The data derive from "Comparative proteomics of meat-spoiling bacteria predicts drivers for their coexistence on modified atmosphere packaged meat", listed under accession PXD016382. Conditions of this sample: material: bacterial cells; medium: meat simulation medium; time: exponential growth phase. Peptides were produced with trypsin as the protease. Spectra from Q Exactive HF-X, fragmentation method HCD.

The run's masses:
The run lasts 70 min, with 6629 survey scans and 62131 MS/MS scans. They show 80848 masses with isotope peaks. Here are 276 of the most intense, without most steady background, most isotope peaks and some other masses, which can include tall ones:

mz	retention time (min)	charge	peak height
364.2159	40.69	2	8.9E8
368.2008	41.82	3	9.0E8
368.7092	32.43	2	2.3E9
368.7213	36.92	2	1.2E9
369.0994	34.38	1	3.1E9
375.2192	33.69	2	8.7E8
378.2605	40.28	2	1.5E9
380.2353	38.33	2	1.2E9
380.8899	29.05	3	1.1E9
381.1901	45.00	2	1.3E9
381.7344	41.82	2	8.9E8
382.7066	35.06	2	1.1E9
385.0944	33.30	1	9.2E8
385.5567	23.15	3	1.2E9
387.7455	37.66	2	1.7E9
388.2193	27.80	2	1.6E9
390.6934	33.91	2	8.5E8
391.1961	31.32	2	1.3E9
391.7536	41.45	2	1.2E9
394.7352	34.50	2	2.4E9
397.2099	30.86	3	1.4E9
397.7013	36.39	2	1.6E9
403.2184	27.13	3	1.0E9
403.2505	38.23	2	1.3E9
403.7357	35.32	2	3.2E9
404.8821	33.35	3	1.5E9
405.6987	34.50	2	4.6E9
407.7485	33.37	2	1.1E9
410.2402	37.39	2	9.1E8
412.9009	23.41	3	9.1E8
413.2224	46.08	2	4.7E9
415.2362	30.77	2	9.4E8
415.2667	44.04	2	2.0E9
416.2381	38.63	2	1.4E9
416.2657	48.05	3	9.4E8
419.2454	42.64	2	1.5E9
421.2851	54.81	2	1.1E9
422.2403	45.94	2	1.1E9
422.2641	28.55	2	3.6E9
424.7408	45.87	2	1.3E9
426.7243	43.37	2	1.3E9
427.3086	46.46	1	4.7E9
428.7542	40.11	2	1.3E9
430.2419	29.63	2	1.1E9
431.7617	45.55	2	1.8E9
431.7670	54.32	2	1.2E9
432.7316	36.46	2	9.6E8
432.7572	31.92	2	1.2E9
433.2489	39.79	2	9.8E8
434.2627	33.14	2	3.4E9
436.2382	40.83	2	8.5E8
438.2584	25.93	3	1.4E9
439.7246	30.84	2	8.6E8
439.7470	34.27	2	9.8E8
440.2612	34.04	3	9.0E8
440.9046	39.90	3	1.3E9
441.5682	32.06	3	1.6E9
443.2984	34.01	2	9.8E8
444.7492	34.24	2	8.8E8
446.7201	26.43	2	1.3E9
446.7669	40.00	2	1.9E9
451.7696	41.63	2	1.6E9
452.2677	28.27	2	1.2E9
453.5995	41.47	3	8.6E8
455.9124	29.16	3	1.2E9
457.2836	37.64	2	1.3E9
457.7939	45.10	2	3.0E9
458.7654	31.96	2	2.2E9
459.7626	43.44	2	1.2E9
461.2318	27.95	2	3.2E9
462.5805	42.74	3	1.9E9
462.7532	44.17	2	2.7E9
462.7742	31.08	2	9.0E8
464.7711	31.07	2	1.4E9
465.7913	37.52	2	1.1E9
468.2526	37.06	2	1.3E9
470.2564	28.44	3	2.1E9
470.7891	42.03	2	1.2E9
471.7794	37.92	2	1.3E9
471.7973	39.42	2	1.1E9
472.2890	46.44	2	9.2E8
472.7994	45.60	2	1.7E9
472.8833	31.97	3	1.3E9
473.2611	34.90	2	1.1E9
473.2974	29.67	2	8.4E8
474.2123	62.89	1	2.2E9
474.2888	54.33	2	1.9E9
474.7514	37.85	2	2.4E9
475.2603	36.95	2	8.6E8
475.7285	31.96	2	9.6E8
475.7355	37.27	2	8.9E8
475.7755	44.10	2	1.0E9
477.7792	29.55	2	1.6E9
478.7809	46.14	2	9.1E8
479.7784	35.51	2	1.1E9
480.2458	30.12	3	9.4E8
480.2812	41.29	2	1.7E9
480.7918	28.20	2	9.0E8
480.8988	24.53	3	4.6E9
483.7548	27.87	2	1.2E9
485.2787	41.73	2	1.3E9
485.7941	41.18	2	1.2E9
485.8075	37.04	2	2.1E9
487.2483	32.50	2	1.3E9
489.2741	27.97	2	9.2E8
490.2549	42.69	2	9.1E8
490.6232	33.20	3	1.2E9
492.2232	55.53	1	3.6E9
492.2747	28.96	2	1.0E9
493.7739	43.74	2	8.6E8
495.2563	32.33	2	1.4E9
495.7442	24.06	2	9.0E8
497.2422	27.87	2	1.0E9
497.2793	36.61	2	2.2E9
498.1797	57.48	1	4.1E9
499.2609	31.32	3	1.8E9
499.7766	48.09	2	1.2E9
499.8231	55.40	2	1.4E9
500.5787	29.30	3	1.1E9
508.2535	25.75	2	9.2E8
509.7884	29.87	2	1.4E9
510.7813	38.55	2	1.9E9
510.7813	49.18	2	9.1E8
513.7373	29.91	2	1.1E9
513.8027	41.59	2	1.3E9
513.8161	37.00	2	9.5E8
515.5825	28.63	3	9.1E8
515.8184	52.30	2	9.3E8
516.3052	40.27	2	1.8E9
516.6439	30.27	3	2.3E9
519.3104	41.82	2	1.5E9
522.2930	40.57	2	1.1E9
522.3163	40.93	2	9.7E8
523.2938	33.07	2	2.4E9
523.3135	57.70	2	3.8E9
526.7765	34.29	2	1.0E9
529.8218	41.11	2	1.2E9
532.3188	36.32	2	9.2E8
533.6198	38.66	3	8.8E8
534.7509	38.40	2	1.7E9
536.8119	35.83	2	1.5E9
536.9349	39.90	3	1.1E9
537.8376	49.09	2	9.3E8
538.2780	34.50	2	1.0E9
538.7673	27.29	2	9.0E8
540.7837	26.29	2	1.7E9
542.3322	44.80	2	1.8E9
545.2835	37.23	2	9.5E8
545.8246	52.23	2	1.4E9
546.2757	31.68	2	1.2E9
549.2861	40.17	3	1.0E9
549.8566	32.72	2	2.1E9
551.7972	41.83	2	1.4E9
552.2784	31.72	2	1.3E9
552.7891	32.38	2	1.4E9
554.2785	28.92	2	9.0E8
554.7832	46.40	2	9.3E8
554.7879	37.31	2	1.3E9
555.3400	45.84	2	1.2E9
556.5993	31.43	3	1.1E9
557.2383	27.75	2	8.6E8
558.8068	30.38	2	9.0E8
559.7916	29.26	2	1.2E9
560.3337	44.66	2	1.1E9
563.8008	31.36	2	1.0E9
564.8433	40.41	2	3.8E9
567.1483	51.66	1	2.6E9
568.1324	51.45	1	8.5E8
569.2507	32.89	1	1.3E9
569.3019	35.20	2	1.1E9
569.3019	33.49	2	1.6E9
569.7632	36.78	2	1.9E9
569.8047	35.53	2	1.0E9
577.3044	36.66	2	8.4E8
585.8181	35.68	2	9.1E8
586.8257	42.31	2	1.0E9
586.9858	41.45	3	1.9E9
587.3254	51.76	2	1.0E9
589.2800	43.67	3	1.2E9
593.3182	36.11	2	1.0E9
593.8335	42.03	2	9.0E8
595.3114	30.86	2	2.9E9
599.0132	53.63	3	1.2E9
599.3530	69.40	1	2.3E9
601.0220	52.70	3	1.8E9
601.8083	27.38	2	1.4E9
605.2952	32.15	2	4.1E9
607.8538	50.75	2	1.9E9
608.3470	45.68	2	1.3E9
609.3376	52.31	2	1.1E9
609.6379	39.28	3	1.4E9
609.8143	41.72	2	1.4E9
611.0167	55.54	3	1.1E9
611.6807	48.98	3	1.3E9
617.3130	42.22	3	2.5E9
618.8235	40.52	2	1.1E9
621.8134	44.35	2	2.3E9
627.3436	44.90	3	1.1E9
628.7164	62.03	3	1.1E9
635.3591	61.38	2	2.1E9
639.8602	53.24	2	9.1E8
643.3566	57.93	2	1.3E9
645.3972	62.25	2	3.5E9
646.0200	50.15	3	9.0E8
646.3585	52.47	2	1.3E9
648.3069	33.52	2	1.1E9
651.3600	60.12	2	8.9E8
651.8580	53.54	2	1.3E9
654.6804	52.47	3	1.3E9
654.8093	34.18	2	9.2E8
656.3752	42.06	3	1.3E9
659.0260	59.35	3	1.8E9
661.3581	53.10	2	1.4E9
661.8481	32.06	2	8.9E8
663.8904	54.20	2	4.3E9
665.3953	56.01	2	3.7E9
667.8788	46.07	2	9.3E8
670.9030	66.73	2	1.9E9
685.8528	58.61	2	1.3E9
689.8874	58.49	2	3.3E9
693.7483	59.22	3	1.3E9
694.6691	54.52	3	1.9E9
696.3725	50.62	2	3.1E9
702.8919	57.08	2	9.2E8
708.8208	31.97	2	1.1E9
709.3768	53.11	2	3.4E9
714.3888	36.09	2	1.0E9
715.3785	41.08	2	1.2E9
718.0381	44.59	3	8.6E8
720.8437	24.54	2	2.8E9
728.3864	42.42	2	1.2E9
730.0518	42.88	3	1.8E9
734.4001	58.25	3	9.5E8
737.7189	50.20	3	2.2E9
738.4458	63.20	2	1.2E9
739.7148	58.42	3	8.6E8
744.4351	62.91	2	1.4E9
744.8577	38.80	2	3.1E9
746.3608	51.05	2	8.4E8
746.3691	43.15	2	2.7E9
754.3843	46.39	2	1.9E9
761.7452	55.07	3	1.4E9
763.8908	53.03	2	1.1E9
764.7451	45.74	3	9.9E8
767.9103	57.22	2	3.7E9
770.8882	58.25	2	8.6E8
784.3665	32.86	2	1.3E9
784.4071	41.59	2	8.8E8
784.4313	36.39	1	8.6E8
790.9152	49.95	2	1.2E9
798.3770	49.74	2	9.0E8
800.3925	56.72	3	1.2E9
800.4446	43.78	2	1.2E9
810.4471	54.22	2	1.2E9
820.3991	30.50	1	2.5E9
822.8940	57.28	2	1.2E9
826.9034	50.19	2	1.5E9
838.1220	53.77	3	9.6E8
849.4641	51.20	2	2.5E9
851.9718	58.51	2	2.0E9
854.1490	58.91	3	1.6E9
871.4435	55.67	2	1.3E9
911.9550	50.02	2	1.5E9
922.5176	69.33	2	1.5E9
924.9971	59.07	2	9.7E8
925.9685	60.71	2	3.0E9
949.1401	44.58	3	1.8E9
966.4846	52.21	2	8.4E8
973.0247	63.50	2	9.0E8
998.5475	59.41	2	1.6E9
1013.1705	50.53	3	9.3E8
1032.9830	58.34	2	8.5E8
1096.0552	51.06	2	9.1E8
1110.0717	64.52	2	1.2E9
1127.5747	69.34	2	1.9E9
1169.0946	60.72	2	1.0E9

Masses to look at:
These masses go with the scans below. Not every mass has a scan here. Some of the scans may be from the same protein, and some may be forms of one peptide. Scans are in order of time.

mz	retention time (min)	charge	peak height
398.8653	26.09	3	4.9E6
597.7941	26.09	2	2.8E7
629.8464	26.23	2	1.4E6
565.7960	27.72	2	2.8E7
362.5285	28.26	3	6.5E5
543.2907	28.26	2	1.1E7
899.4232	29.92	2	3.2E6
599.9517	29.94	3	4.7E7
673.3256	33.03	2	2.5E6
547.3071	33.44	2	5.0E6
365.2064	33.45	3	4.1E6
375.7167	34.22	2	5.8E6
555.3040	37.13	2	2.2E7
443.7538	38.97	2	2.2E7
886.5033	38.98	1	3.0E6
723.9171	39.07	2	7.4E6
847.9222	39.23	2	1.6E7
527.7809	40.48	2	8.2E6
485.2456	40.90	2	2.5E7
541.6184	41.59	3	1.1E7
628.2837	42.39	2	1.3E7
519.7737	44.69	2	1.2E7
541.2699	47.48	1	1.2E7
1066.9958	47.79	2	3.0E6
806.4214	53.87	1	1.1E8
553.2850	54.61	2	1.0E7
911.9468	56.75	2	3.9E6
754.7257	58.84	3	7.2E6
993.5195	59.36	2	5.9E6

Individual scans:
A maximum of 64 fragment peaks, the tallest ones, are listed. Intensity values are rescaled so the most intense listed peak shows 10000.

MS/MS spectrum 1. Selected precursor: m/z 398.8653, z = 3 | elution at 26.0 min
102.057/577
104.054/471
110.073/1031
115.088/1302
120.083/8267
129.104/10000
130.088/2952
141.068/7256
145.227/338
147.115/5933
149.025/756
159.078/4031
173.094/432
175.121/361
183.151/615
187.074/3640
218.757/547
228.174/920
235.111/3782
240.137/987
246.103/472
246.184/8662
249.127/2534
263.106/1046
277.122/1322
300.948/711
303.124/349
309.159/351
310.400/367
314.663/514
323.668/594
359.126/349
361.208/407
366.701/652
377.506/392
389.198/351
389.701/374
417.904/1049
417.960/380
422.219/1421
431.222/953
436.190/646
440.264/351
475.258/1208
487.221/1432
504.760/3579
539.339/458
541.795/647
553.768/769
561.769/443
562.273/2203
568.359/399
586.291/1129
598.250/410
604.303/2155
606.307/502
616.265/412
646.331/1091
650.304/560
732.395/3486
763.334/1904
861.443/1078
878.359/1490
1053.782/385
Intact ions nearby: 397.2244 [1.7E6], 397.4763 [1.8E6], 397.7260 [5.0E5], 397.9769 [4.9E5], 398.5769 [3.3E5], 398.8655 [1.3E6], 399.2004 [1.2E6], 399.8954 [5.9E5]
Best candidate: ADFEKENDVK
Est. probability: 0.99
Protein: Maltodextrin-binding protein (RAK27_08035, A0AAW9JVF5)
What each peak is:
* 129.104 = y1-H2O
* 246.184 = y2
* 120.083 = imm F
* 147.115 = y1
* 159.078 = a2
* 235.111 = int DF-CO
* 187.074 = b2
* 504.760 = y8 2+
* 732.395 = y6
* 130.088 = y1-NH3
* 249.127 = int FE-CO
* 562.273 = y9 2+
* 604.303 = y5
* 487.221 = int KEND
* 422.219 = y7-H2O 2+
* 277.122 = int FE
* 475.258 = y4
* 586.291 = y5-H2O
* 861.443 = y7
* 263.106 = int DF
* 431.222 = y7 2+
* 228.174 = y2-H2O
* 553.768 = y9-NH3 2+
* 366.701 = y6 2+
* 102.057 = imm E
* 361.208 = y3
* 359.126 = int END

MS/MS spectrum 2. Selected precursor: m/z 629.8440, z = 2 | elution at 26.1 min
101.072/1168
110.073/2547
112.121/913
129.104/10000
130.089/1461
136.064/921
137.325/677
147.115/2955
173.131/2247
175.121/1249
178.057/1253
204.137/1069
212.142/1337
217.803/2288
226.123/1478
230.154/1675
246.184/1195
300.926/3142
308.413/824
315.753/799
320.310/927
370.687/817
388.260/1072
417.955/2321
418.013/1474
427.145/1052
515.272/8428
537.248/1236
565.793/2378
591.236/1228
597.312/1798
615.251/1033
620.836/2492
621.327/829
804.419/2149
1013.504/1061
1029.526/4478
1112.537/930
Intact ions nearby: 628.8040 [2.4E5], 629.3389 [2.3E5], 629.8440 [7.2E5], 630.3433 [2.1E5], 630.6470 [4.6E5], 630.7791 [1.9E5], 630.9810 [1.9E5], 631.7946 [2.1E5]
Best candidate: KTPQETADAAVK
Est. probability: 0.99
Protein: Maltodextrin-binding protein (RAK27_08035, A0AAW9JVF5)
What each peak is:
* 129.104 = y1-H2O
* 515.272 = y10 2+
* 1029.526 = y10
* 147.115 = y1
* 620.836 = prec-H2O 2+
* 565.793 = y11 2+
* 804.419 = y8
* 230.154 = b2
* 226.123 = int PQ
* 130.089 = y1-NH3
* 212.142 = b2-H2O
* 246.184 = y2
* 101.072 = imm Q
* 388.260 = y4
* 1013.504 = b10
* 621.327 = prec-NH3 2+

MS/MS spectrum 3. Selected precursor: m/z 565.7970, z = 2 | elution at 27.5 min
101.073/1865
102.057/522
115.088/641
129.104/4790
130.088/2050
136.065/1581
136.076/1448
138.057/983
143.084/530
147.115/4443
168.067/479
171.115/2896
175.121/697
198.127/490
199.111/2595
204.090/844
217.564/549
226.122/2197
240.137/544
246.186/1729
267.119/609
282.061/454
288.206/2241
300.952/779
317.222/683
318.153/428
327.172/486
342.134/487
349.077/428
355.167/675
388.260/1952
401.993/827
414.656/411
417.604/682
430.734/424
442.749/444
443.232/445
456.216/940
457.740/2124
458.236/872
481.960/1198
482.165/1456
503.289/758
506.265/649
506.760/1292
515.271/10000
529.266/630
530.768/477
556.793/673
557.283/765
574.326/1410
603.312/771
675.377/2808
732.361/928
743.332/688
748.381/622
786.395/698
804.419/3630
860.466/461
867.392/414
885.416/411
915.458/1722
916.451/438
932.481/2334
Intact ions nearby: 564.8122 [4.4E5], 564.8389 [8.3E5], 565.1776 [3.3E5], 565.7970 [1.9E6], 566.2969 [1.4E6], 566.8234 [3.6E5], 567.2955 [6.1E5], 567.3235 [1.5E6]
Compared with scan 2, this peptide measures about 128.09 Da lighter. Recurring here: that scan's y1, y2, y4, y8 and y10 2+.
Best candidate: TPQETADAAVK
Est. probability: 0.99
Protein: Maltodextrin-binding protein (RAK27_08035, A0AAW9JVF5)
What each peak is:
* 515.271 = y10 2+
* 129.104 = y1-H2O
* 147.115 = y1
* 804.419 = y8
* 171.115 = a2
* 675.377 = y7
* 199.111 = b2
* 932.481 = y9
* 226.122 = int PQ
* 457.740 = y9-H2O 2+
* 130.088 = y1-NH3
* 388.260 = y4
* 101.073 = imm Q
* 246.186 = y2
* 915.458 = y9-NH3
* 574.326 = y6
* 506.760 = y10-NH3 2+
* 456.216 = b4
* 557.283 = prec-NH3 2+
* 503.289 = y5
* 743.332 = b7
* 317.222 = y3
* 355.167 = int PQE
* 556.793 = prec-H2O 2+
* 506.265 = y10-H2O 2+
* 115.088 = int AA-CO
* 143.084 = int AA
* 102.057 = imm E
* 198.127 = int PQ-CO
* 327.172 = b3
* 867.392 = b9-H2O

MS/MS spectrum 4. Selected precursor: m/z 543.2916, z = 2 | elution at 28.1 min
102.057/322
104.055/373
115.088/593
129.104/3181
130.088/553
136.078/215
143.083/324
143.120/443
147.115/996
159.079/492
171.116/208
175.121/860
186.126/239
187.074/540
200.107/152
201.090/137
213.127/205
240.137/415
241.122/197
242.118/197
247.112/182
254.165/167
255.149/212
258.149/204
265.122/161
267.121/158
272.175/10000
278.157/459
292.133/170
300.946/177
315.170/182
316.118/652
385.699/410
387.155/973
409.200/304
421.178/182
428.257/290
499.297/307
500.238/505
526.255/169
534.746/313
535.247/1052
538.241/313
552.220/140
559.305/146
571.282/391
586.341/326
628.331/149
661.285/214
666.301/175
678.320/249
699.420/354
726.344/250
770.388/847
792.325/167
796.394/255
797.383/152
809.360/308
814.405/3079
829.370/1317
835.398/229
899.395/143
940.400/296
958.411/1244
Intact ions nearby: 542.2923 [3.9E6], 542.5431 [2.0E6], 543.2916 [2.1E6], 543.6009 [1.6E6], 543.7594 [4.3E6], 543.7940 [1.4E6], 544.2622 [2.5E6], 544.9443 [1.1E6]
Best candidate: DAEALAKDPR
Est. probability: 0.99
Protein: Maltodextrin-binding protein (RAK27_08035, A0AAW9JVF5)
What each peak is:
* 272.175 = y2
* 814.405 = b8
* 387.155 = b4
* 175.121 = y1
* 316.118 = b3
* 187.074 = b2
* 500.238 = b5
* 159.079 = a2
* 571.282 = b6
* 699.420 = y6
* 586.341 = y5
* 102.057 = imm E
* 428.257 = int LAKD
* 796.394 = b8-H2O
* 255.149 = y2-NH3
* 315.170 = int AKD
* 254.165 = y2-H2O
* 797.383 = b8-NH3
* 201.090 = int AE

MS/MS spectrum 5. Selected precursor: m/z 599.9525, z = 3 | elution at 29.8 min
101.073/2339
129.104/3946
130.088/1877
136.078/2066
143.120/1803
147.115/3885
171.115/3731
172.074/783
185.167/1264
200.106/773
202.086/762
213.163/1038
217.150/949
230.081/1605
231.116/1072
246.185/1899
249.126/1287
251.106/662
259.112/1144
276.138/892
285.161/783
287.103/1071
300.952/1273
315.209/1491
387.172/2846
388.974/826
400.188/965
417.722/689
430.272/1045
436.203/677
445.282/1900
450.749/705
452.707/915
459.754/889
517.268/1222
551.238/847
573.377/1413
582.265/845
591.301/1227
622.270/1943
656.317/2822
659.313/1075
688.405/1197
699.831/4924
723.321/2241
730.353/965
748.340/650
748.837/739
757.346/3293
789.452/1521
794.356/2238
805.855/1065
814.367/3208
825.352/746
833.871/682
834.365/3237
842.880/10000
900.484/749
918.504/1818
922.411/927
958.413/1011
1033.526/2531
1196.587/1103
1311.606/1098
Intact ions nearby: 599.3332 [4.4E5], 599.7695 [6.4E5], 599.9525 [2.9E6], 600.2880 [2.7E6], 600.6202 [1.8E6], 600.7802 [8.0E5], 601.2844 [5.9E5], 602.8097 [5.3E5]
Best candidate: LGNDSDYDETDKAQVK
Est. probability: 0.99
Protein: Maltodextrin-binding protein (RAK27_08035, A0AAW9JVF5)
What each peak is:
* 842.880 = y15 2+
* 699.831 = y12 2+
* 129.104 = y1-H2O
* 147.115 = y1
* 171.115 = b2
* 757.346 = y13 2+
* 834.365 = y15-NH3 2+
* 814.367 = y14 2+
* 656.317 = y11 2+
* 1033.526 = y9
* 101.073 = imm Q
* 136.078 = imm Y
* 445.282 = y4
* 246.185 = y2
* 130.088 = y1-NH3
* 918.504 = y8
* 143.120 = a2
* 230.081 = int ND
* 789.452 = y7
* 573.377 = y5
* 517.268 = y9 2+
* 688.405 = y6
* 1196.587 = y10
* 1311.606 = y11
* 287.103 = int GND
* 805.855 = y14-NH3 2+
* 400.188 = b4
* 459.754 = y8 2+
* 172.074 = int GN
* 285.161 = b3
* 200.106 = int AQ
* 202.086 = int ND-CO
* 900.484 = y8-H2O
* 748.837 = y13-NH3 2+
* 450.749 = y8-H2O 2+
* 833.871 = y15-H2O 2+
* 748.340 = y13-H2O 2+
Probable second peptide in the scan: EFQATADNM(+15.99)R [z=2] - y3 436.203, y5 622.270, y6 723.321, y7 794.356, y8 922.411

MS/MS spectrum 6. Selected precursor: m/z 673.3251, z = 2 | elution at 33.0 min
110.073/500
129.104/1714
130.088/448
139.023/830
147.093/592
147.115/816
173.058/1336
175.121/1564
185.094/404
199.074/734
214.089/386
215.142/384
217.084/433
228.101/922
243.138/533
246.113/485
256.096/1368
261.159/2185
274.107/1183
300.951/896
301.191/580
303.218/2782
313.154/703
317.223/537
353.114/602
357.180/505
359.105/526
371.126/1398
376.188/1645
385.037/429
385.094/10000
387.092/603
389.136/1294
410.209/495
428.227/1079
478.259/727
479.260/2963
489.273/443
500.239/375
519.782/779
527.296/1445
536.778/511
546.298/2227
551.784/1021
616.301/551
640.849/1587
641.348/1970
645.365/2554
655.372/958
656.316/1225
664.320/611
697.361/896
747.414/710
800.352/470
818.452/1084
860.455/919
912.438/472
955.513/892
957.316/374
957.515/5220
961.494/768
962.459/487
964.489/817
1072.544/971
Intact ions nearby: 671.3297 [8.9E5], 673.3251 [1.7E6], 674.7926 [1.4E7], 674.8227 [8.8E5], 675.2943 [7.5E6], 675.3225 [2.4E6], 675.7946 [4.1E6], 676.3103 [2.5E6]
Best candidate: DGTDPSQVGLN(+0.98)NK
Est. probability: 0.95
Protein: Maltodextrin-binding protein (RAK27_08035, A0AAW9JVF5)
What each peak is:
* 957.515 = y9
* 479.260 = y9 2+
* 645.365 = y6
* 546.298 = y5
* 261.159 = y2
* 129.104 = y1-H2O
* 376.188 = y3
* 371.126 = b4-H2O
* 256.096 = b3-H2O
* 173.058 = b2
* 389.136 = b4
* 274.107 = b3
* 1072.544 = y10
* 860.455 = y8
* 147.115 = y1
* 313.154 = int PSQ
* 664.320 = prec-H2O 2+
* 536.778 = y10 2+
* 246.113 = a3
* 800.352 = b8
* 130.088 = y1-NH3
* 489.273 = y4

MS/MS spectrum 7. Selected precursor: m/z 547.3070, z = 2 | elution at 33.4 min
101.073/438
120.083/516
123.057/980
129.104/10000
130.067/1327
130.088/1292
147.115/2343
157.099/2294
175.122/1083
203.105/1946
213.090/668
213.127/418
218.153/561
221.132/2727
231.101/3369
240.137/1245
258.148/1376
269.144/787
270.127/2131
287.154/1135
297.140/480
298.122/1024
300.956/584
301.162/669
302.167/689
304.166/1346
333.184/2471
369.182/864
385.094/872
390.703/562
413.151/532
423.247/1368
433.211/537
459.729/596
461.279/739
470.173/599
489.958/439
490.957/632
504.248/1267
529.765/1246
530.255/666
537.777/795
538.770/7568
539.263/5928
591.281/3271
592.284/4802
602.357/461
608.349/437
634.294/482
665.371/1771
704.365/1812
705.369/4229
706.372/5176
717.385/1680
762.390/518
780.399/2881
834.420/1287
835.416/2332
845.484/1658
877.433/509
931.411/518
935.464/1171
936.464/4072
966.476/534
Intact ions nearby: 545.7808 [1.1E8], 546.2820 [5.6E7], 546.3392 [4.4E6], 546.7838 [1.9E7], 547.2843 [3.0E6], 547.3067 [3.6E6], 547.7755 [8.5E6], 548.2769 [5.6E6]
Best candidate: TFKDAEALAK
Est. probability: 0.90
Protein: Maltodextrin-binding protein (RAK27_08035, A0AAW9JVF5)
What each peak is:
* 129.104 = y1-H2O
* 221.132 = a2
* 147.115 = y1
* 717.385 = y7
* 845.484 = y8
* 423.247 = y8 2+
* 130.088 = y1-NH3
* 218.153 = y2
* 120.083 = imm F
* 602.357 = y6
Probable second peptide in the scan: GVTELSAEER [z=2] - b2 157.099, y1 175.122, b3 258.148, y2 304.166, y3 433.211, y4 504.248, y5 591.281, y6 704.365

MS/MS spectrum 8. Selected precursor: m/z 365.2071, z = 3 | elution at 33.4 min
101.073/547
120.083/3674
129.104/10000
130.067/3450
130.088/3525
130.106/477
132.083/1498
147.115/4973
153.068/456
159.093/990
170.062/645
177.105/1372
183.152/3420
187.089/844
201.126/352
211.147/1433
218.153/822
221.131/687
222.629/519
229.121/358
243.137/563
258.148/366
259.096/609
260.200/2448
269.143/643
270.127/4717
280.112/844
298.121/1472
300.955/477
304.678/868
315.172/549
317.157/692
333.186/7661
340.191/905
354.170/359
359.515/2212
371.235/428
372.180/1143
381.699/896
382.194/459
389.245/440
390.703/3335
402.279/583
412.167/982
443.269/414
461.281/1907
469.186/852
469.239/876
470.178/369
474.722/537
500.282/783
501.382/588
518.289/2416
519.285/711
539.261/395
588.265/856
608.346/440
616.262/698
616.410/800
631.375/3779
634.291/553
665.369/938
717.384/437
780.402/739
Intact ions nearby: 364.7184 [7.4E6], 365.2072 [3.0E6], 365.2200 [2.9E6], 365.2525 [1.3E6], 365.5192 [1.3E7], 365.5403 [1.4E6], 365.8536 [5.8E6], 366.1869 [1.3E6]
The same neutral mass as scan 7, at another charge and at about the same time. Shared peaks include that scan's y1, y2 and y7.
Best candidate: TFKDAEALAK
Est. probability: 0.90
Protein: Maltodextrin-binding protein (RAK27_08035, A0AAW9JVF5)
What each peak is:
* 147.115 = y1
* 120.083 = imm F
* 130.088 = y1-NH3
* 218.153 = y2
* 221.131 = a2
* 402.279 = y4
* 717.384 = y7
* 201.126 = y2-NH3

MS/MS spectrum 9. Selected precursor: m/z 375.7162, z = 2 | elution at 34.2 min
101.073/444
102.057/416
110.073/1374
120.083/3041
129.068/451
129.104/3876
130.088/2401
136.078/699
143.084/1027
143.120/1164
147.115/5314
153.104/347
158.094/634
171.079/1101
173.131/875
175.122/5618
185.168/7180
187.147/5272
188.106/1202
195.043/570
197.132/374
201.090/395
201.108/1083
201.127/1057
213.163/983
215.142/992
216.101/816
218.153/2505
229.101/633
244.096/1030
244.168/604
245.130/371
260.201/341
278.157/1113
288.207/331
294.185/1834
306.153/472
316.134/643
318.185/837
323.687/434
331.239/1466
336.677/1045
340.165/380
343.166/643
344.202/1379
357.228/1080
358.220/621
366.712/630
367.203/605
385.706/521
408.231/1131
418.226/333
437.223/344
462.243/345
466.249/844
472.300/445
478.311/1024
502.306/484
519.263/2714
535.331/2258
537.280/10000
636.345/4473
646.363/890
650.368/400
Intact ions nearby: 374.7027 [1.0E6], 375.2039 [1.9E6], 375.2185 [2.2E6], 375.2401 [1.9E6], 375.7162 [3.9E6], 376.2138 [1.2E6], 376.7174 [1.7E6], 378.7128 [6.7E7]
Best candidate: NTGFLAK
Est. probability: 0.80
Not ruled out: something else (0.20)
Protein: Maltodextrin-binding protein (RAK27_08035, A0AAW9JVF5), if the peptide is right
What each peak is:
* 147.115 = y1
* 129.104 = y1-H2O
* 120.083 = imm F
* 218.153 = y2
* 130.088 = y1-NH3
* 535.331 = y5
* 331.239 = y3
* 188.106 = a2
* 201.127 = y2-NH3
* 478.311 = y4
* 318.185 = int GFL
* 216.101 = b2
* 366.712 = prec-H2O 2+
* 367.203 = prec-NH3 2+
* 245.130 = a3

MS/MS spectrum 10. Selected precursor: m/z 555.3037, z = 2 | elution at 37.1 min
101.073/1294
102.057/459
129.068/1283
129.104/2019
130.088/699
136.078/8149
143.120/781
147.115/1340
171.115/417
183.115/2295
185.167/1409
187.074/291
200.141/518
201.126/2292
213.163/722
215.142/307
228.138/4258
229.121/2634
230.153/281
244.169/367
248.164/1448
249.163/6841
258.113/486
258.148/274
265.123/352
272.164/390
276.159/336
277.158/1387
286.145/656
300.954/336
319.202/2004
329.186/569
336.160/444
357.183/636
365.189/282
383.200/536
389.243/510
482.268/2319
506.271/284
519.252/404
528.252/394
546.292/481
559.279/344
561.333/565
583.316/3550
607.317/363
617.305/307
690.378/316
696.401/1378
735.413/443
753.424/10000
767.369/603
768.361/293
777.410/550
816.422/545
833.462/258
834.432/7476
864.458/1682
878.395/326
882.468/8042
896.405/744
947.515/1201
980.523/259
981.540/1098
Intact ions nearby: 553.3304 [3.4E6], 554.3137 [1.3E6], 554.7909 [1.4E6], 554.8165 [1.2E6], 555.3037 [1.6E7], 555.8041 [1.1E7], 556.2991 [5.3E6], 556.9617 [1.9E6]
Best candidate: GAVEGITYATK
Est. probability: 0.99
Protein: Maltodextrin-binding protein (RAK27_08035, A0AAW9JVF5)
What each peak is:
* 753.424 = y7
* 136.078 = imm Y
* 882.468 = y8
* 228.138 = b3
* 583.316 = y5
* 229.121 = int VE
* 482.268 = y4
* 201.126 = int VE-CO
* 129.104 = y1-H2O
* 319.202 = y3
* 864.458 = y8-H2O
* 248.164 = y2
* 696.401 = y6
* 147.115 = y1
* 101.073 = a2
* 129.068 = b2
* 981.540 = y9
* 143.120 = int AV-CO
* 130.088 = y1-NH3
* 286.145 = int VEG
* 357.183 = b4
* 329.186 = a4
* 200.141 = a3
* 546.292 = prec-H2O 2+
* 102.057 = imm E
* 336.160 = int TYA
* 735.413 = y7-H2O
* 171.115 = int AV
* 272.164 = int GIT
* 265.123 = int TY
* 215.142 = int IT
* 187.074 = int EG
* 230.153 = y2-H2O
Probable second peptide in the scan: YLGSETALEK [z=2] - y2 276.159, b2 277.158, y3 389.243, y5 561.333, y6 690.378, y7 777.410, y8 834.432, y9 947.515

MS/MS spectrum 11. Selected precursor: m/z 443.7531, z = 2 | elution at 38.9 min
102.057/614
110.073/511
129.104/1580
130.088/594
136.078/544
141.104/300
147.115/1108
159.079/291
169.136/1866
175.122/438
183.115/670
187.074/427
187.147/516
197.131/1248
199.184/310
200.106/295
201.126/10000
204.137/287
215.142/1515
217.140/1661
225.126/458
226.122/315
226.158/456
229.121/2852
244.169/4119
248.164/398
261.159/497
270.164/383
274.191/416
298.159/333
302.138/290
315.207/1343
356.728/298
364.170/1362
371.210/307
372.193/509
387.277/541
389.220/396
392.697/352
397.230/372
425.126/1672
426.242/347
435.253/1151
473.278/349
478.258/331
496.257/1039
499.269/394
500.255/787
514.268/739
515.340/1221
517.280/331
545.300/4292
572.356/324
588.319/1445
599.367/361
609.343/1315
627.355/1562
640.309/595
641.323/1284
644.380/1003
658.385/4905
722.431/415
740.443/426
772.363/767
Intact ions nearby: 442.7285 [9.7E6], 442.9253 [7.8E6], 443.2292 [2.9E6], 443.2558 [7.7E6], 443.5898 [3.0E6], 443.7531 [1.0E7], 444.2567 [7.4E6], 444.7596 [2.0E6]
Best candidate: DLITEAPK
Est. probability: 0.85
Not ruled out: something else (0.15)
Protein: Maltodextrin-binding protein (RAK27_08035, A0AAW9JVF5)
What each peak is:
* 201.126 = a2
* 658.385 = y6
* 545.300 = y5
* 244.169 = y2
* 229.121 = b2
* 129.104 = y1-H2O
* 215.142 = int IT
* 315.207 = y3
* 197.131 = int IT-H2O
* 147.115 = y1
* 102.057 = imm E
* 130.088 = y1-NH3
* 187.147 = int IT-CO
* 226.158 = y2-H2O
* 426.242 = y4-H2O
* 302.138 = int TEA
Probable second peptide in the scan: EIRDLLAQQNK [z=3] - y2 261.159, y3 389.220, b4 514.268, y4 517.280, y5 588.319, b5 627.355, b6 740.443

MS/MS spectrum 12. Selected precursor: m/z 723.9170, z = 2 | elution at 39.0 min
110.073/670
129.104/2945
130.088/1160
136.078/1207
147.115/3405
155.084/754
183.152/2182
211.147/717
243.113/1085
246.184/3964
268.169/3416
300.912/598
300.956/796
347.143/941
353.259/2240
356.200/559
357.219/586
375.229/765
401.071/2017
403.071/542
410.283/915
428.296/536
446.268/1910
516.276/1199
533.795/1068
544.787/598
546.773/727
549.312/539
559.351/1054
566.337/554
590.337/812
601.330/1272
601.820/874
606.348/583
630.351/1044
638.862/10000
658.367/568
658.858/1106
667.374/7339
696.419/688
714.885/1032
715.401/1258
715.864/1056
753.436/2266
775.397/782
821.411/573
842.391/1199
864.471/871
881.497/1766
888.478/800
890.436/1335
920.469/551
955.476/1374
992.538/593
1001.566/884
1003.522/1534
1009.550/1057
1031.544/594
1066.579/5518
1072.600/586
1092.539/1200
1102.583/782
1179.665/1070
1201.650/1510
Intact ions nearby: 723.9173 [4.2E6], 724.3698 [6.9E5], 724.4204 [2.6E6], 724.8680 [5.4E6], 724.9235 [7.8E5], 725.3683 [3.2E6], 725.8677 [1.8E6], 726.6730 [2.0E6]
Best candidate: IGPLGQQGHLAEVK
Est. probability: 0.70
Not ruled out: IGPLGQQGHIAEVK (0.30)
Mass alone cannot separate the I and L versions.
Protein: Maltodextrin-binding protein (RAK27_08035, A0AAW9JVF5)
What each peak is, assuming the first:
* 638.862 = y12 2+
* 667.374 = y13 2+
* 1066.579 = y10
* 246.184 = y2
* 268.169 = b3
* 147.115 = y1
* 129.104 = y1-H2O
* 753.436 = y7
* 183.152 = int PL-CO
* 446.268 = y4
* 881.497 = y8
* 1201.650 = b12
* 601.330 = b12 2+
* 715.401 = prec-NH3 2+
* 130.088 = y1-NH3
* 658.858 = y13-NH3 2+
* 1179.665 = y11
* 533.795 = y10 2+
* 1009.550 = y9
* 559.351 = y5
* 630.351 = y12-NH3 2+
* 1001.566 = b10
* 864.471 = y8-NH3
* 590.337 = y11 2+
* 888.478 = b9
* 375.229 = y3
* 155.084 = int GP
* 211.147 = int PL
* 696.419 = y6
* 110.073 = imm H
* 992.538 = y9-NH3
* 357.219 = y3-H2O
* 1072.600 = b11
* 658.367 = y13-H2O 2+
* 566.337 = b6
* 549.312 = b6-NH3
Probable second peptide in the scan: AQM(+15.99)VIDTSDVTPR [z=2] - b3 347.143, y8 890.436, y9 1003.522, y10 1102.583

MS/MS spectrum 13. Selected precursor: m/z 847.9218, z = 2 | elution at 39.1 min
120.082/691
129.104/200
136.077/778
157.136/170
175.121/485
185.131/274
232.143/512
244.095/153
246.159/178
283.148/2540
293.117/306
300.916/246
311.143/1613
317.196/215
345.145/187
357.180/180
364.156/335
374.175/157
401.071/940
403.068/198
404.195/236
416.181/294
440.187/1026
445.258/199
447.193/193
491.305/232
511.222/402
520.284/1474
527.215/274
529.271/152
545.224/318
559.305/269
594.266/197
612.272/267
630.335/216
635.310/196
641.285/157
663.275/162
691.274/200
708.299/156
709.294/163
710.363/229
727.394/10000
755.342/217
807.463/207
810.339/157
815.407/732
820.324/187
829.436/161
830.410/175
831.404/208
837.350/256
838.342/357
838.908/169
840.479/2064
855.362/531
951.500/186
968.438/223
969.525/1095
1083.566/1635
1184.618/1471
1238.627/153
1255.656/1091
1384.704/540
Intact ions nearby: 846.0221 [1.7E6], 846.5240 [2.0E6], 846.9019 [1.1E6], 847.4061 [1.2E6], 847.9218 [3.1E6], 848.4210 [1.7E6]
Best candidate: FYEATNEIPANQAAR
Est. probability: 0.99
Protein: Maltodextrin-binding protein (RAK27_08035, A0AAW9JVF5)
What each peak is:
* 727.394 = y7
* 283.148 = a2
* 840.479 = y8
* 1083.566 = y10
* 311.143 = b2
* 1184.618 = y11
* 969.525 = y9
* 1255.656 = y12
* 440.187 = b3
* 136.077 = imm Y
* 120.082 = imm F
* 1384.704 = y13
* 855.362 = b7
* 175.121 = y1
* 511.222 = b4
* 838.342 = b7-NH3
* 364.156 = int YEA
* 293.117 = int YE
* 416.181 = int EATN
* 559.305 = y5
* 612.272 = b5
* 837.350 = b7-H2O
* 710.363 = y7-NH3
* 630.335 = y6
* 317.196 = y3
* 445.258 = y4
* 594.266 = b5-H2O
* 345.145 = int TNE
* 357.180 = int NEI
* 246.159 = y2
* 838.908 = prec-H2O 2+
* 709.294 = b6-NH3
* 1238.627 = y12-NH3
* 244.095 = int NE

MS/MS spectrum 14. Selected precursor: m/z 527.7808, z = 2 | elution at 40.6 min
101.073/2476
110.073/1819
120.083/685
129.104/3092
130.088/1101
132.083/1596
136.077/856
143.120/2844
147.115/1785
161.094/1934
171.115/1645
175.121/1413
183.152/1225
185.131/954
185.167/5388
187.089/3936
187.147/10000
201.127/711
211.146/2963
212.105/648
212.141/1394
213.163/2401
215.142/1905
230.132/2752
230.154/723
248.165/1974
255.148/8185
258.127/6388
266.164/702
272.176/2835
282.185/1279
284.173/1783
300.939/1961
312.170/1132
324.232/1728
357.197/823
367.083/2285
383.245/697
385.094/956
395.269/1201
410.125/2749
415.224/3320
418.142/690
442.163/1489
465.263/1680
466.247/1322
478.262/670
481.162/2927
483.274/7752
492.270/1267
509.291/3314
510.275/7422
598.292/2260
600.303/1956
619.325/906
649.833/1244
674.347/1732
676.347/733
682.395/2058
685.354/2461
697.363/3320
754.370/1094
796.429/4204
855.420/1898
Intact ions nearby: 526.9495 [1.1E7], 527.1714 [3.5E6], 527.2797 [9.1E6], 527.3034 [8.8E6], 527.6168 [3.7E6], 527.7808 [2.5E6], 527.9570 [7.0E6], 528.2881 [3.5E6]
Best candidate: AWVVSNYSK with an M+1 precursor
Est. probability: 0.98
Protein: Maltodextrin-binding protein (RAK27_08035, A0AAW9JVF5)
What each peak is:
* 258.127 = b2
* 796.429 = y7
* 697.363 = y6
* 129.104 = y1-H2O
* 230.132 = a2
* 598.292 = y5
* 147.115 = y1
* 130.088 = y1-NH3
* 136.077 = imm Y
* 357.197 = b3

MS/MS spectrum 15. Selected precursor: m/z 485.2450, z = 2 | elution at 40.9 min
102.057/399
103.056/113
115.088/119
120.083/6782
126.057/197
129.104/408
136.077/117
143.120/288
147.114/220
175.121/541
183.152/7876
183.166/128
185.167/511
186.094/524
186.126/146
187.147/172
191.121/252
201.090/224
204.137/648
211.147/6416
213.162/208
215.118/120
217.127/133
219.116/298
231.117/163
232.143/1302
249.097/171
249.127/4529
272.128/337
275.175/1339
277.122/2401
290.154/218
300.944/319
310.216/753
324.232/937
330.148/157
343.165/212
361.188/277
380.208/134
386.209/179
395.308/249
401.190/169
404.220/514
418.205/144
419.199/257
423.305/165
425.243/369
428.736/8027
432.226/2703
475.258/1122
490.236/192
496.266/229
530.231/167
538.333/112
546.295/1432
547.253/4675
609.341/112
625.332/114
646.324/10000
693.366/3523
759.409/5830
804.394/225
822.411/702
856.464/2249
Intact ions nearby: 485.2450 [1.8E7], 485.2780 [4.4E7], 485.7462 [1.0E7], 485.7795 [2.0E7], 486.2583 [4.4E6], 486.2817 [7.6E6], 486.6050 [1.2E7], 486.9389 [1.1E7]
Best candidate: FEFAAEAGK
Est. probability: 0.99
Protein: Maltodextrin-binding protein (RAK27_08035, A0AAW9JVF5)
What each peak is:
* 120.083 = imm F
* 249.127 = a2
* 693.366 = y7
* 277.122 = b2
* 546.295 = y6
* 275.175 = y3
* 475.258 = y5
* 822.411 = y8
* 204.137 = y2
* 404.220 = y4
* 129.104 = y1-H2O
* 102.057 = imm E
* 272.128 = int AAE
* 419.199 = int EFAA
* 804.394 = y8-H2O
* 147.114 = y1
* 290.154 = int FAA
* 343.165 = int AAEA
* 386.209 = y4-H2O
* 186.126 = y2-H2O
Probable second peptide in the scan: LPIVDAEGR [z=2] - y1 175.121, b2 211.147, y2 232.143, b3 324.232, y3 361.188, b4 423.305, y4 432.226, b5 538.333, y5 547.253, y6 646.324, y7 759.409, y8 856.464

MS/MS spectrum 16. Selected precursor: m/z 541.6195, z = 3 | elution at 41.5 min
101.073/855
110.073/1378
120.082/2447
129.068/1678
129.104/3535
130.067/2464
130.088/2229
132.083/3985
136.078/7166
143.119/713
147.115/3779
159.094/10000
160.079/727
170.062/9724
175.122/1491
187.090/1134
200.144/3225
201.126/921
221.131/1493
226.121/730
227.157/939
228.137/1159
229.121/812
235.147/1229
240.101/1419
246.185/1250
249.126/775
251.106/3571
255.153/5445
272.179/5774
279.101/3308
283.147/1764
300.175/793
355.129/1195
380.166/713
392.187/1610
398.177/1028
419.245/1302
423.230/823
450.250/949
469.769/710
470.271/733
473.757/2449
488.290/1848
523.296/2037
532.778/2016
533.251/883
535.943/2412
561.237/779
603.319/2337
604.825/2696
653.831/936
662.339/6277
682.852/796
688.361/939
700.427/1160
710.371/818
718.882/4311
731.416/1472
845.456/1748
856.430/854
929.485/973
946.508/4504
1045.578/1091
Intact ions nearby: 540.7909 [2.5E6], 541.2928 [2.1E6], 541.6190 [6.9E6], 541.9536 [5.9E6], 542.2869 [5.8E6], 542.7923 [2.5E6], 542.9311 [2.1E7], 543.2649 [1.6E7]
Best candidate: WLDYVTNKDNQVK
Est. probability: 0.99
Protein: Maltodextrin-binding protein (RAK27_08035, A0AAW9JVF5)
What each peak is:
* 159.094 = imm W
* 136.078 = imm Y
* 662.339 = y11 2+
* 272.179 = a2
* 946.508 = y8
* 718.882 = y12 2+
* 147.115 = y1
* 251.106 = int DY-CO
* 129.104 = y1-H2O
* 279.101 = int DY
* 200.144 = int QV-CO
* 604.825 = y10 2+
* 473.757 = y8 2+
* 535.943 = prec-NH3 3+
* 603.319 = y5
* 130.088 = y1-NH3
* 523.296 = y9 2+
* 488.290 = y4
* 845.456 = y7
* 392.187 = int LDY
* 731.416 = y6
* 246.185 = y2
* 228.137 = int QV
* 1045.578 = y9
* 929.485 = y8-NH3
* 653.831 = y11-NH3 2+
* 201.126 = int VT
* 101.073 = imm Q
* 423.230 = y7 2+
* 710.371 = y12-NH3 2+
* 229.121 = int LD
* 300.175 = b2

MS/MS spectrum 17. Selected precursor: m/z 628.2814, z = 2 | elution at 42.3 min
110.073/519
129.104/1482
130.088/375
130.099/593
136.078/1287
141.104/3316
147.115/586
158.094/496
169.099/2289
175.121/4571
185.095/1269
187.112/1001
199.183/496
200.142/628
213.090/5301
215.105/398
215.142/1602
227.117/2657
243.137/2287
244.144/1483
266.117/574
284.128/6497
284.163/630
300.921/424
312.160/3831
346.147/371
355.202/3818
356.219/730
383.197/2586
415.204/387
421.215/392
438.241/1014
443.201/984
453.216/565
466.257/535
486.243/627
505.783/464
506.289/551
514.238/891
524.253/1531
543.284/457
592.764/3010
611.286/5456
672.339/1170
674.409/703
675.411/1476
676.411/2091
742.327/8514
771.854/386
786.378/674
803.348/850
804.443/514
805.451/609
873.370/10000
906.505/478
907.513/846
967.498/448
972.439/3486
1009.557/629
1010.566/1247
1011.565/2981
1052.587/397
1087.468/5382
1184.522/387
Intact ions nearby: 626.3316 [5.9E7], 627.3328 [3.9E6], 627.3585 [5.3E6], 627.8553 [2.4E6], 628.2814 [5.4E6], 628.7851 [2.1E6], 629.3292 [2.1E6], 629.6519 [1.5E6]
Best candidate: APDVMMSAYDR
Est. probability: 0.90
Protein: Maltodextrin-binding protein (RAK27_08035, A0AAW9JVF5)
What each peak is:
* 873.370 = y7
* 742.327 = y6
* 284.128 = b3
* 611.286 = y5
* 1087.468 = y9
* 213.090 = int PD
* 175.121 = y1
* 312.160 = int PDV
* 355.202 = a4
* 972.439 = y8
* 141.104 = a2
* 592.764 = y10 2+
* 383.197 = b4
* 169.099 = b2
* 524.253 = y4
* 136.078 = imm Y
* 185.095 = int PD-CO
* 187.112 = int DV-CO
* 443.201 = int PDVM
* 514.238 = b5
* 803.348 = b8
* 486.243 = a5
* 266.117 = b3-H2O
* 453.216 = y3
* 158.094 = y1-NH3
* 215.105 = int DV
* 1184.522 = y10
* 346.147 = int DVM

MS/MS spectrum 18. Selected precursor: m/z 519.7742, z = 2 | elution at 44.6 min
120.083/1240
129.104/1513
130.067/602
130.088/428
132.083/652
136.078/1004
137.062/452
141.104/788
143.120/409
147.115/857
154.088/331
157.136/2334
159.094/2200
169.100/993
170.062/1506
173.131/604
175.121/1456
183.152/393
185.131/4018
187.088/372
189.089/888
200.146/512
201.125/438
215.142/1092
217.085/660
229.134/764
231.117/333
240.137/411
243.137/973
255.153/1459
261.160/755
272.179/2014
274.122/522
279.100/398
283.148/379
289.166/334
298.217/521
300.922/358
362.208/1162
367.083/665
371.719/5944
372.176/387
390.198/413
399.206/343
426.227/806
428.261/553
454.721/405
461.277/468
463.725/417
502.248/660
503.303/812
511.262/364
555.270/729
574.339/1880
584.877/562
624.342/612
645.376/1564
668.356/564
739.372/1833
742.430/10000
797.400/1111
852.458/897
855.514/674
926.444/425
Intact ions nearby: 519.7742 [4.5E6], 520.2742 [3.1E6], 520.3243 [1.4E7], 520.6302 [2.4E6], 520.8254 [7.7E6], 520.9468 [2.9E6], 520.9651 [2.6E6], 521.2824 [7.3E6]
Against scan 16, the neutral mass is about 584.30 Da lighter. Shared peaks include scan 16's y1. Shifted by that mass: that scan's y7 to 261.160 (y2 here), y8 to 362.208 (y3 here), y9 to 461.277 (y4 here).
Best candidate: WLDYVTNK
Est. probability: 0.99
Protein: Maltodextrin-binding protein (RAK27_08035, A0AAW9JVF5)
What each peak is:
* 159.094 = imm W
* 272.179 = a2
* 739.372 = y6
* 129.104 = y1-H2O
* 362.208 = y3
* 136.078 = imm Y
* 852.458 = y7
* 147.115 = y1
* 261.160 = y2
* 624.342 = y5
* 461.277 = y4
* 130.088 = y1-NH3
* 511.262 = prec-NH3 2+
Probable second peptide in the scan: AIIPAAGLGTR [z=2] - y1 175.121, b2 185.131, b3 298.217, y5 503.303, y6 574.339, y7 645.376, y8 742.430, y9 855.514

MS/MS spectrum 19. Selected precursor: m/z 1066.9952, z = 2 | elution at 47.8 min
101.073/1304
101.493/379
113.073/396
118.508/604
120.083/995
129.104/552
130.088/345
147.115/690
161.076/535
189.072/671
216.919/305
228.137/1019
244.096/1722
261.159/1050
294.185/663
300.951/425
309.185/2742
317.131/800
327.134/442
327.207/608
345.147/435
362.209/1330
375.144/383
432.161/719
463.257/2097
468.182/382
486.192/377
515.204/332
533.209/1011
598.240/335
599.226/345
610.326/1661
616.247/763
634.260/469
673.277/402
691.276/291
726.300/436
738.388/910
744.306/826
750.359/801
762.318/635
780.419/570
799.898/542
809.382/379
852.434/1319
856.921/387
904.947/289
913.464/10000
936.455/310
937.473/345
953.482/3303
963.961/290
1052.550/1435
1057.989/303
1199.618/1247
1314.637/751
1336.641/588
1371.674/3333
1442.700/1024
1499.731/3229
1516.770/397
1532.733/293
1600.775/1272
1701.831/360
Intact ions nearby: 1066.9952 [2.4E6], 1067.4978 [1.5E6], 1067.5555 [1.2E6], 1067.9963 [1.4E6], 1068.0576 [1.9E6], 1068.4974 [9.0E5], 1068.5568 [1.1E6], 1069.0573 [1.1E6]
Best candidate: GMQDTTGAGDFVTNQFTTNK
Est. probability: 0.99
Protein: Maltodextrin-binding protein (RAK27_08035, A0AAW9JVF5)
What each peak is:
* 1371.674 = y12
* 953.482 = y8
* 1499.731 = y14
* 463.257 = y4
* 244.096 = int QD
* 610.326 = y5
* 1052.550 = y9
* 362.209 = y3
* 852.434 = y7
* 101.073 = imm Q
* 1600.775 = y15
* 1199.618 = y10
* 261.159 = y2
* 1442.700 = y13
* 533.209 = b5
* 120.083 = imm F
* 738.388 = y6
* 744.306 = b8-H2O
* 750.359 = y14 2+
* 317.131 = b3
* 616.247 = b6-H2O
* 1314.637 = y11
* 432.161 = b4
* 147.115 = y1
* 189.072 = b2
* 762.318 = b8
* 129.104 = y1-H2O
* 161.076 = a2
* 634.260 = b6
* 327.134 = int QDT-H2O
* 345.147 = int QDT
* 673.277 = b7-H2O
* 1701.831 = y16
* 130.088 = y1-NH3
* 515.204 = b5-H2O
* 936.455 = y8-NH3
* 1057.989 = prec-H2O 2+
* 691.276 = b7
* 963.961 = y18-H2O 2+

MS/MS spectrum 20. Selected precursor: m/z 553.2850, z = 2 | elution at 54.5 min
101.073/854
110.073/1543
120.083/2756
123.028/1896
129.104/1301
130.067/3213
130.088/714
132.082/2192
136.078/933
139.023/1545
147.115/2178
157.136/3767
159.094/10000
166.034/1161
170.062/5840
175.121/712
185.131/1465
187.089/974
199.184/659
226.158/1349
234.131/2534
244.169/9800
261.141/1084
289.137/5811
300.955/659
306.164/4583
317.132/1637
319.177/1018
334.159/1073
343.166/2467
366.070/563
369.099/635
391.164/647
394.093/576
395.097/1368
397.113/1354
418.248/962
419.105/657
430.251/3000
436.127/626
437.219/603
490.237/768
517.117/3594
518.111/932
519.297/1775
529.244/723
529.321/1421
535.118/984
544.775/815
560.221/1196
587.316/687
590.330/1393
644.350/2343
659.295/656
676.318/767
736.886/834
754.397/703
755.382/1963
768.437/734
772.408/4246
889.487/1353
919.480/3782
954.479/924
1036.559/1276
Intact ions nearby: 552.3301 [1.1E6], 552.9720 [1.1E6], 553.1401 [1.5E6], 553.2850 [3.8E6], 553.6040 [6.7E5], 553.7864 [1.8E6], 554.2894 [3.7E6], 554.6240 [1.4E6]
Best candidate: WFQDVWPK
Est. probability: 0.99
Protein: Maltodextrin-binding protein (RAK27_08035, A0AAW9JVF5)
What each peak is:
* 159.094 = imm W
* 244.169 = y2
* 306.164 = a2
* 772.408 = y6
* 919.480 = y7
* 430.251 = y3
* 120.083 = imm F
* 343.166 = int QDV
* 644.350 = y5
* 147.115 = y1
* 755.382 = y6-NH3
* 529.321 = y4
* 226.158 = y2-H2O
* 129.104 = y1-H2O
* 560.221 = b4-NH3
* 334.159 = b2
* 101.073 = imm Q
* 544.775 = prec-NH3 2+
* 490.237 = int FQDV
* 676.318 = b5
* 529.244 = int QDVW
* 130.088 = y1-NH3
* 754.397 = y6-H2O
* 659.295 = b5-NH3
* 391.164 = int FQD

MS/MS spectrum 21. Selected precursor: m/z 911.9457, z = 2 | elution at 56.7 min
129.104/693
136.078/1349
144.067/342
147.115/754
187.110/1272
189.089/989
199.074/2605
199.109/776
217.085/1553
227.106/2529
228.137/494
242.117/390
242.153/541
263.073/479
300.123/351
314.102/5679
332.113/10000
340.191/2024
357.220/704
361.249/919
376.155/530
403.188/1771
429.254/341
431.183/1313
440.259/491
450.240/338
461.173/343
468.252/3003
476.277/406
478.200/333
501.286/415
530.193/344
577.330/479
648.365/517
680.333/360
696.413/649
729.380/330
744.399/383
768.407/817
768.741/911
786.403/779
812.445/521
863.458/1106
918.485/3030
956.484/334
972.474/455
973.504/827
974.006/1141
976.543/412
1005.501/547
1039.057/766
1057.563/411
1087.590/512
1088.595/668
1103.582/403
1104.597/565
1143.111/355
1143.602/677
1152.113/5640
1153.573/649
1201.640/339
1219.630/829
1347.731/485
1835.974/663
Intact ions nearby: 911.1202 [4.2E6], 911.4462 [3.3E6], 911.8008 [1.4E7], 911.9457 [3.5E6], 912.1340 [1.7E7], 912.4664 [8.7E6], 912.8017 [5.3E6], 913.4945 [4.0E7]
Best candidate: DM(+15.99)FDQLEALSLDGPAGK
Est. probability: 0.90
Protein: Maltodextrin-binding protein (RAK27_08035, A0AAW9JVF5)
What each peak is:
* 199.074 = b2-CH4SO
* 187.110 = y2-NH3
* 147.115 = y1
* 129.104 = y1-H2O
* 263.073 = b2
* 1057.563 = y11
* 744.399 = y8
* 461.173 = b4-CH4SO
* 429.254 = y5

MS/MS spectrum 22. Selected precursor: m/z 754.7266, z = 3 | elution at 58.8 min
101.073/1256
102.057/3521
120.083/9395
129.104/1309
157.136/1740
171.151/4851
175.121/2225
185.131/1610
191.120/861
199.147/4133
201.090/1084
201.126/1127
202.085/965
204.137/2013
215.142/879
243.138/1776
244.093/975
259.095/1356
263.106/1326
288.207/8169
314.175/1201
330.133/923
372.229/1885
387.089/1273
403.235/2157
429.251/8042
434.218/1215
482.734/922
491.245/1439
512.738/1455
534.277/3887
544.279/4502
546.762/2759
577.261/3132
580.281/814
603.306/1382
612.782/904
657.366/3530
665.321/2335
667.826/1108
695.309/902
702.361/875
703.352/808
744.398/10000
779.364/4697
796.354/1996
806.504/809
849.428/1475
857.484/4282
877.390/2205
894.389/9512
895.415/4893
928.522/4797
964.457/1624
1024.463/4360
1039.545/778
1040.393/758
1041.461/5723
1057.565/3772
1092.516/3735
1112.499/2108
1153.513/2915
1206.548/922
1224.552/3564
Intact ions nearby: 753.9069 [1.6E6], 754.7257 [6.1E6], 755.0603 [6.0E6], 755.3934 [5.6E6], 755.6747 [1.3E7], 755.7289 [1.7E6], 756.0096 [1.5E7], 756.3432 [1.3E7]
Compared with scan 21, this peptide measures about 439.28 Da heavier. Shared peaks include scan 21's y5, y8 and y11. Shifted by that mass: scan 21's b2 to 702.361 (b6 here).
Best candidate: VVEKDMFDQLEALSLDGPAGK
Est. probability: 0.99
Protein: Maltodextrin-binding protein (RAK27_08035, A0AAW9JVF5)
What each peak is:
* 744.398 = y8
* 120.083 = imm F
* 429.251 = y5
* 171.151 = a2
* 928.522 = y10
* 544.279 = y6
* 857.484 = y9
* 199.147 = b2
* 1057.565 = y11
* 1092.516 = b9
* 657.366 = y7
* 102.057 = imm E
* 546.762 = b9 2+
* 204.137 = y2
* 372.229 = y4
* 243.138 = int LE
* 964.457 = b8
* 849.428 = b7
* 603.306 = b10 2+
* 263.106 = int FD
* 129.104 = y1-H2O
* 101.073 = imm Q
* 201.126 = int LS
* 667.826 = b11 2+
* 201.090 = int EA
* 482.734 = b8 2+
* 215.142 = int LE-CO
* 702.361 = b6
* 703.352 = b12 2+
Probable second peptide in the scan: LAEEHDTVEEAFDNMMDIR [z=3] - y1 175.121, b2 185.131, y2 288.207, b3 314.175, y3 403.235, y4 534.277, b5 580.281, y5 665.321, b6 695.309, y6 779.364, b7 796.354, y7 894.389, y8 1041.461, y9 1112.499, b10 1153.513, b11 1224.552

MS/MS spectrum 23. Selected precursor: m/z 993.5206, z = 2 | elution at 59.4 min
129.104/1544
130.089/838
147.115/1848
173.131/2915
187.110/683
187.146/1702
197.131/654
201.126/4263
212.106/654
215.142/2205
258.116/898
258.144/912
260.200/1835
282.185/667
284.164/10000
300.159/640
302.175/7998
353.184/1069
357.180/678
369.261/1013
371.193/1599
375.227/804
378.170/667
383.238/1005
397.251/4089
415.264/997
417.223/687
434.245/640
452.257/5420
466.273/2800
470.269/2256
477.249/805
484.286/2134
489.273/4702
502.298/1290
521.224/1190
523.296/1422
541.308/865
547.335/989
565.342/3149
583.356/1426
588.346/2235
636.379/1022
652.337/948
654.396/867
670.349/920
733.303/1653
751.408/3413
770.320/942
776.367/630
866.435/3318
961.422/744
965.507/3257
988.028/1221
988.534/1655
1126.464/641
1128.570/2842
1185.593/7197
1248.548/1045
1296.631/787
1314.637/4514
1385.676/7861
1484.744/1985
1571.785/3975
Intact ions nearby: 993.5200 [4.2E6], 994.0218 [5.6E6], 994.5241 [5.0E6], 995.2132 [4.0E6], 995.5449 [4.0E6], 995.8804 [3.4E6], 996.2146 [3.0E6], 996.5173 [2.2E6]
Best candidate: SLTISVAEGYVDYVNDIK
Est. probability: 0.99
Protein: Maltodextrin-binding protein (RAK27_08035, A0AAW9JVF5)
What each peak is:
* 284.164 = b3-H2O
* 302.175 = b3
* 1385.676 = y12
* 1185.593 = y10
* 489.273 = y4
* 1314.637 = y11
* 201.126 = b2
* 397.251 = b4-H2O
* 1571.785 = y14
* 751.408 = y6
* 866.435 = y7
* 965.507 = y8
* 173.131 = a2
* 1128.570 = y9
* 588.346 = y5
* 215.142 = int LT
* 484.286 = b5-H2O
* 1484.744 = y13
* 147.115 = y1
* 260.200 = y2
* 187.146 = int LT-CO
* 129.104 = y1-H2O
* 583.356 = b6-H2O
* 502.298 = b5
* 415.264 = b4
* 654.396 = b7-H2O
* 130.089 = y1-NH3
* 375.227 = y3
* 1296.631 = y11-H2O
* 187.110 = int SV
* 357.180 = int VAEG
* 378.170 = int YVD
* 197.131 = int LT-H2O
* 300.159 = int VAE

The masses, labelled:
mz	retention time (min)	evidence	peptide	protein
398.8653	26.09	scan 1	ADFEKENDVK	Maltodextrin-binding protein (A0AAW9JVF5)
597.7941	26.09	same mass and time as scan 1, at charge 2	ADFEKENDVK	Maltodextrin-binding protein (A0AAW9JVF5)
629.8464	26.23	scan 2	KTPQETADAAVK	Maltodextrin-binding protein (A0AAW9JVF5)
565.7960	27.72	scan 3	TPQETADAAVK	Maltodextrin-binding protein (A0AAW9JVF5)
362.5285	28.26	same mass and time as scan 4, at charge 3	DAEALAKDPR	Maltodextrin-binding protein (A0AAW9JVF5)
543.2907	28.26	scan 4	DAEALAKDPR	Maltodextrin-binding protein (A0AAW9JVF5)
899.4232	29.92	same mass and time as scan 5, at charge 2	LGNDSDYDETDKAQVK	Maltodextrin-binding protein (A0AAW9JVF5)
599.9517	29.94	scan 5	LGNDSDYDETDKAQVK	Maltodextrin-binding protein (A0AAW9JVF5)
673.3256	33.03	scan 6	DGTDPSQVGLN(+0.98)NK	Maltodextrin-binding protein (A0AAW9JVF5)
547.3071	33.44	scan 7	TFKDAEALAK	Maltodextrin-binding protein (A0AAW9JVF5)
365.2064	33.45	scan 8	TFKDAEALAK	Maltodextrin-binding protein (A0AAW9JVF5)
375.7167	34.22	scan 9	NTGFLAK (uncertain)	Maltodextrin-binding protein (A0AAW9JVF5), if the peptide is right
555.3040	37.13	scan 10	GAVEGITYATK	Maltodextrin-binding protein (A0AAW9JVF5)
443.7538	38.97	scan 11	DLITEAPK	Maltodextrin-binding protein (A0AAW9JVF5)
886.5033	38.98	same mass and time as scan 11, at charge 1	DLITEAPK	Maltodextrin-binding protein (A0AAW9JVF5)
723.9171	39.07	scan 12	IGPLGQQGHLAEVK (I or L uncertain)	Maltodextrin-binding protein (A0AAW9JVF5)
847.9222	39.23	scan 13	FYEATNEIPANQAAR	Maltodextrin-binding protein (A0AAW9JVF5)
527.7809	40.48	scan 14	AWVVSNYSK with an M+1 precursor	Maltodextrin-binding protein (A0AAW9JVF5)
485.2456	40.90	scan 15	FEFAAEAGK	Maltodextrin-binding protein (A0AAW9JVF5)
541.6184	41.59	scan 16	WLDYVTNKDNQVK	Maltodextrin-binding protein (A0AAW9JVF5)
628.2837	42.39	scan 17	APDVMMSAYDR	Maltodextrin-binding protein (A0AAW9JVF5)
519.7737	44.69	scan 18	WLDYVTNK	Maltodextrin-binding protein (A0AAW9JVF5)
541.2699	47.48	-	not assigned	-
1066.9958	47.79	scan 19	GMQDTTGAGDFVTNQFTTNK	Maltodextrin-binding protein (A0AAW9JVF5)
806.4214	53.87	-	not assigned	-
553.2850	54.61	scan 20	WFQDVWPK	Maltodextrin-binding protein (A0AAW9JVF5)
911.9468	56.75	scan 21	DM(+15.99)FDQLEALSLDGPAGK	Maltodextrin-binding protein (A0AAW9JVF5)
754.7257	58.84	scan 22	VVEKDMFDQLEALSLDGPAGK	Maltodextrin-binding protein (A0AAW9JVF5)
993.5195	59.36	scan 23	SLTISVAEGYVDYVNDIK	Maltodextrin-binding protein (A0AAW9JVF5)

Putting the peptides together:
- Scans 1, 2, 3, 4, 5, 6, 7, 8, 10, 11, 12, 13, 14, 15, 16, 17, 18, 19, 20, 21, 22 and 23: 21 peptides of Maltodextrin-binding protein (RAK27_08035, A0AAW9JVF5). These scans cover residues 42-69, 72-133, 155-184, 213-264, 307-315, 323-350 and 399-410 of its 422 residues. Scan 9 may belong here too.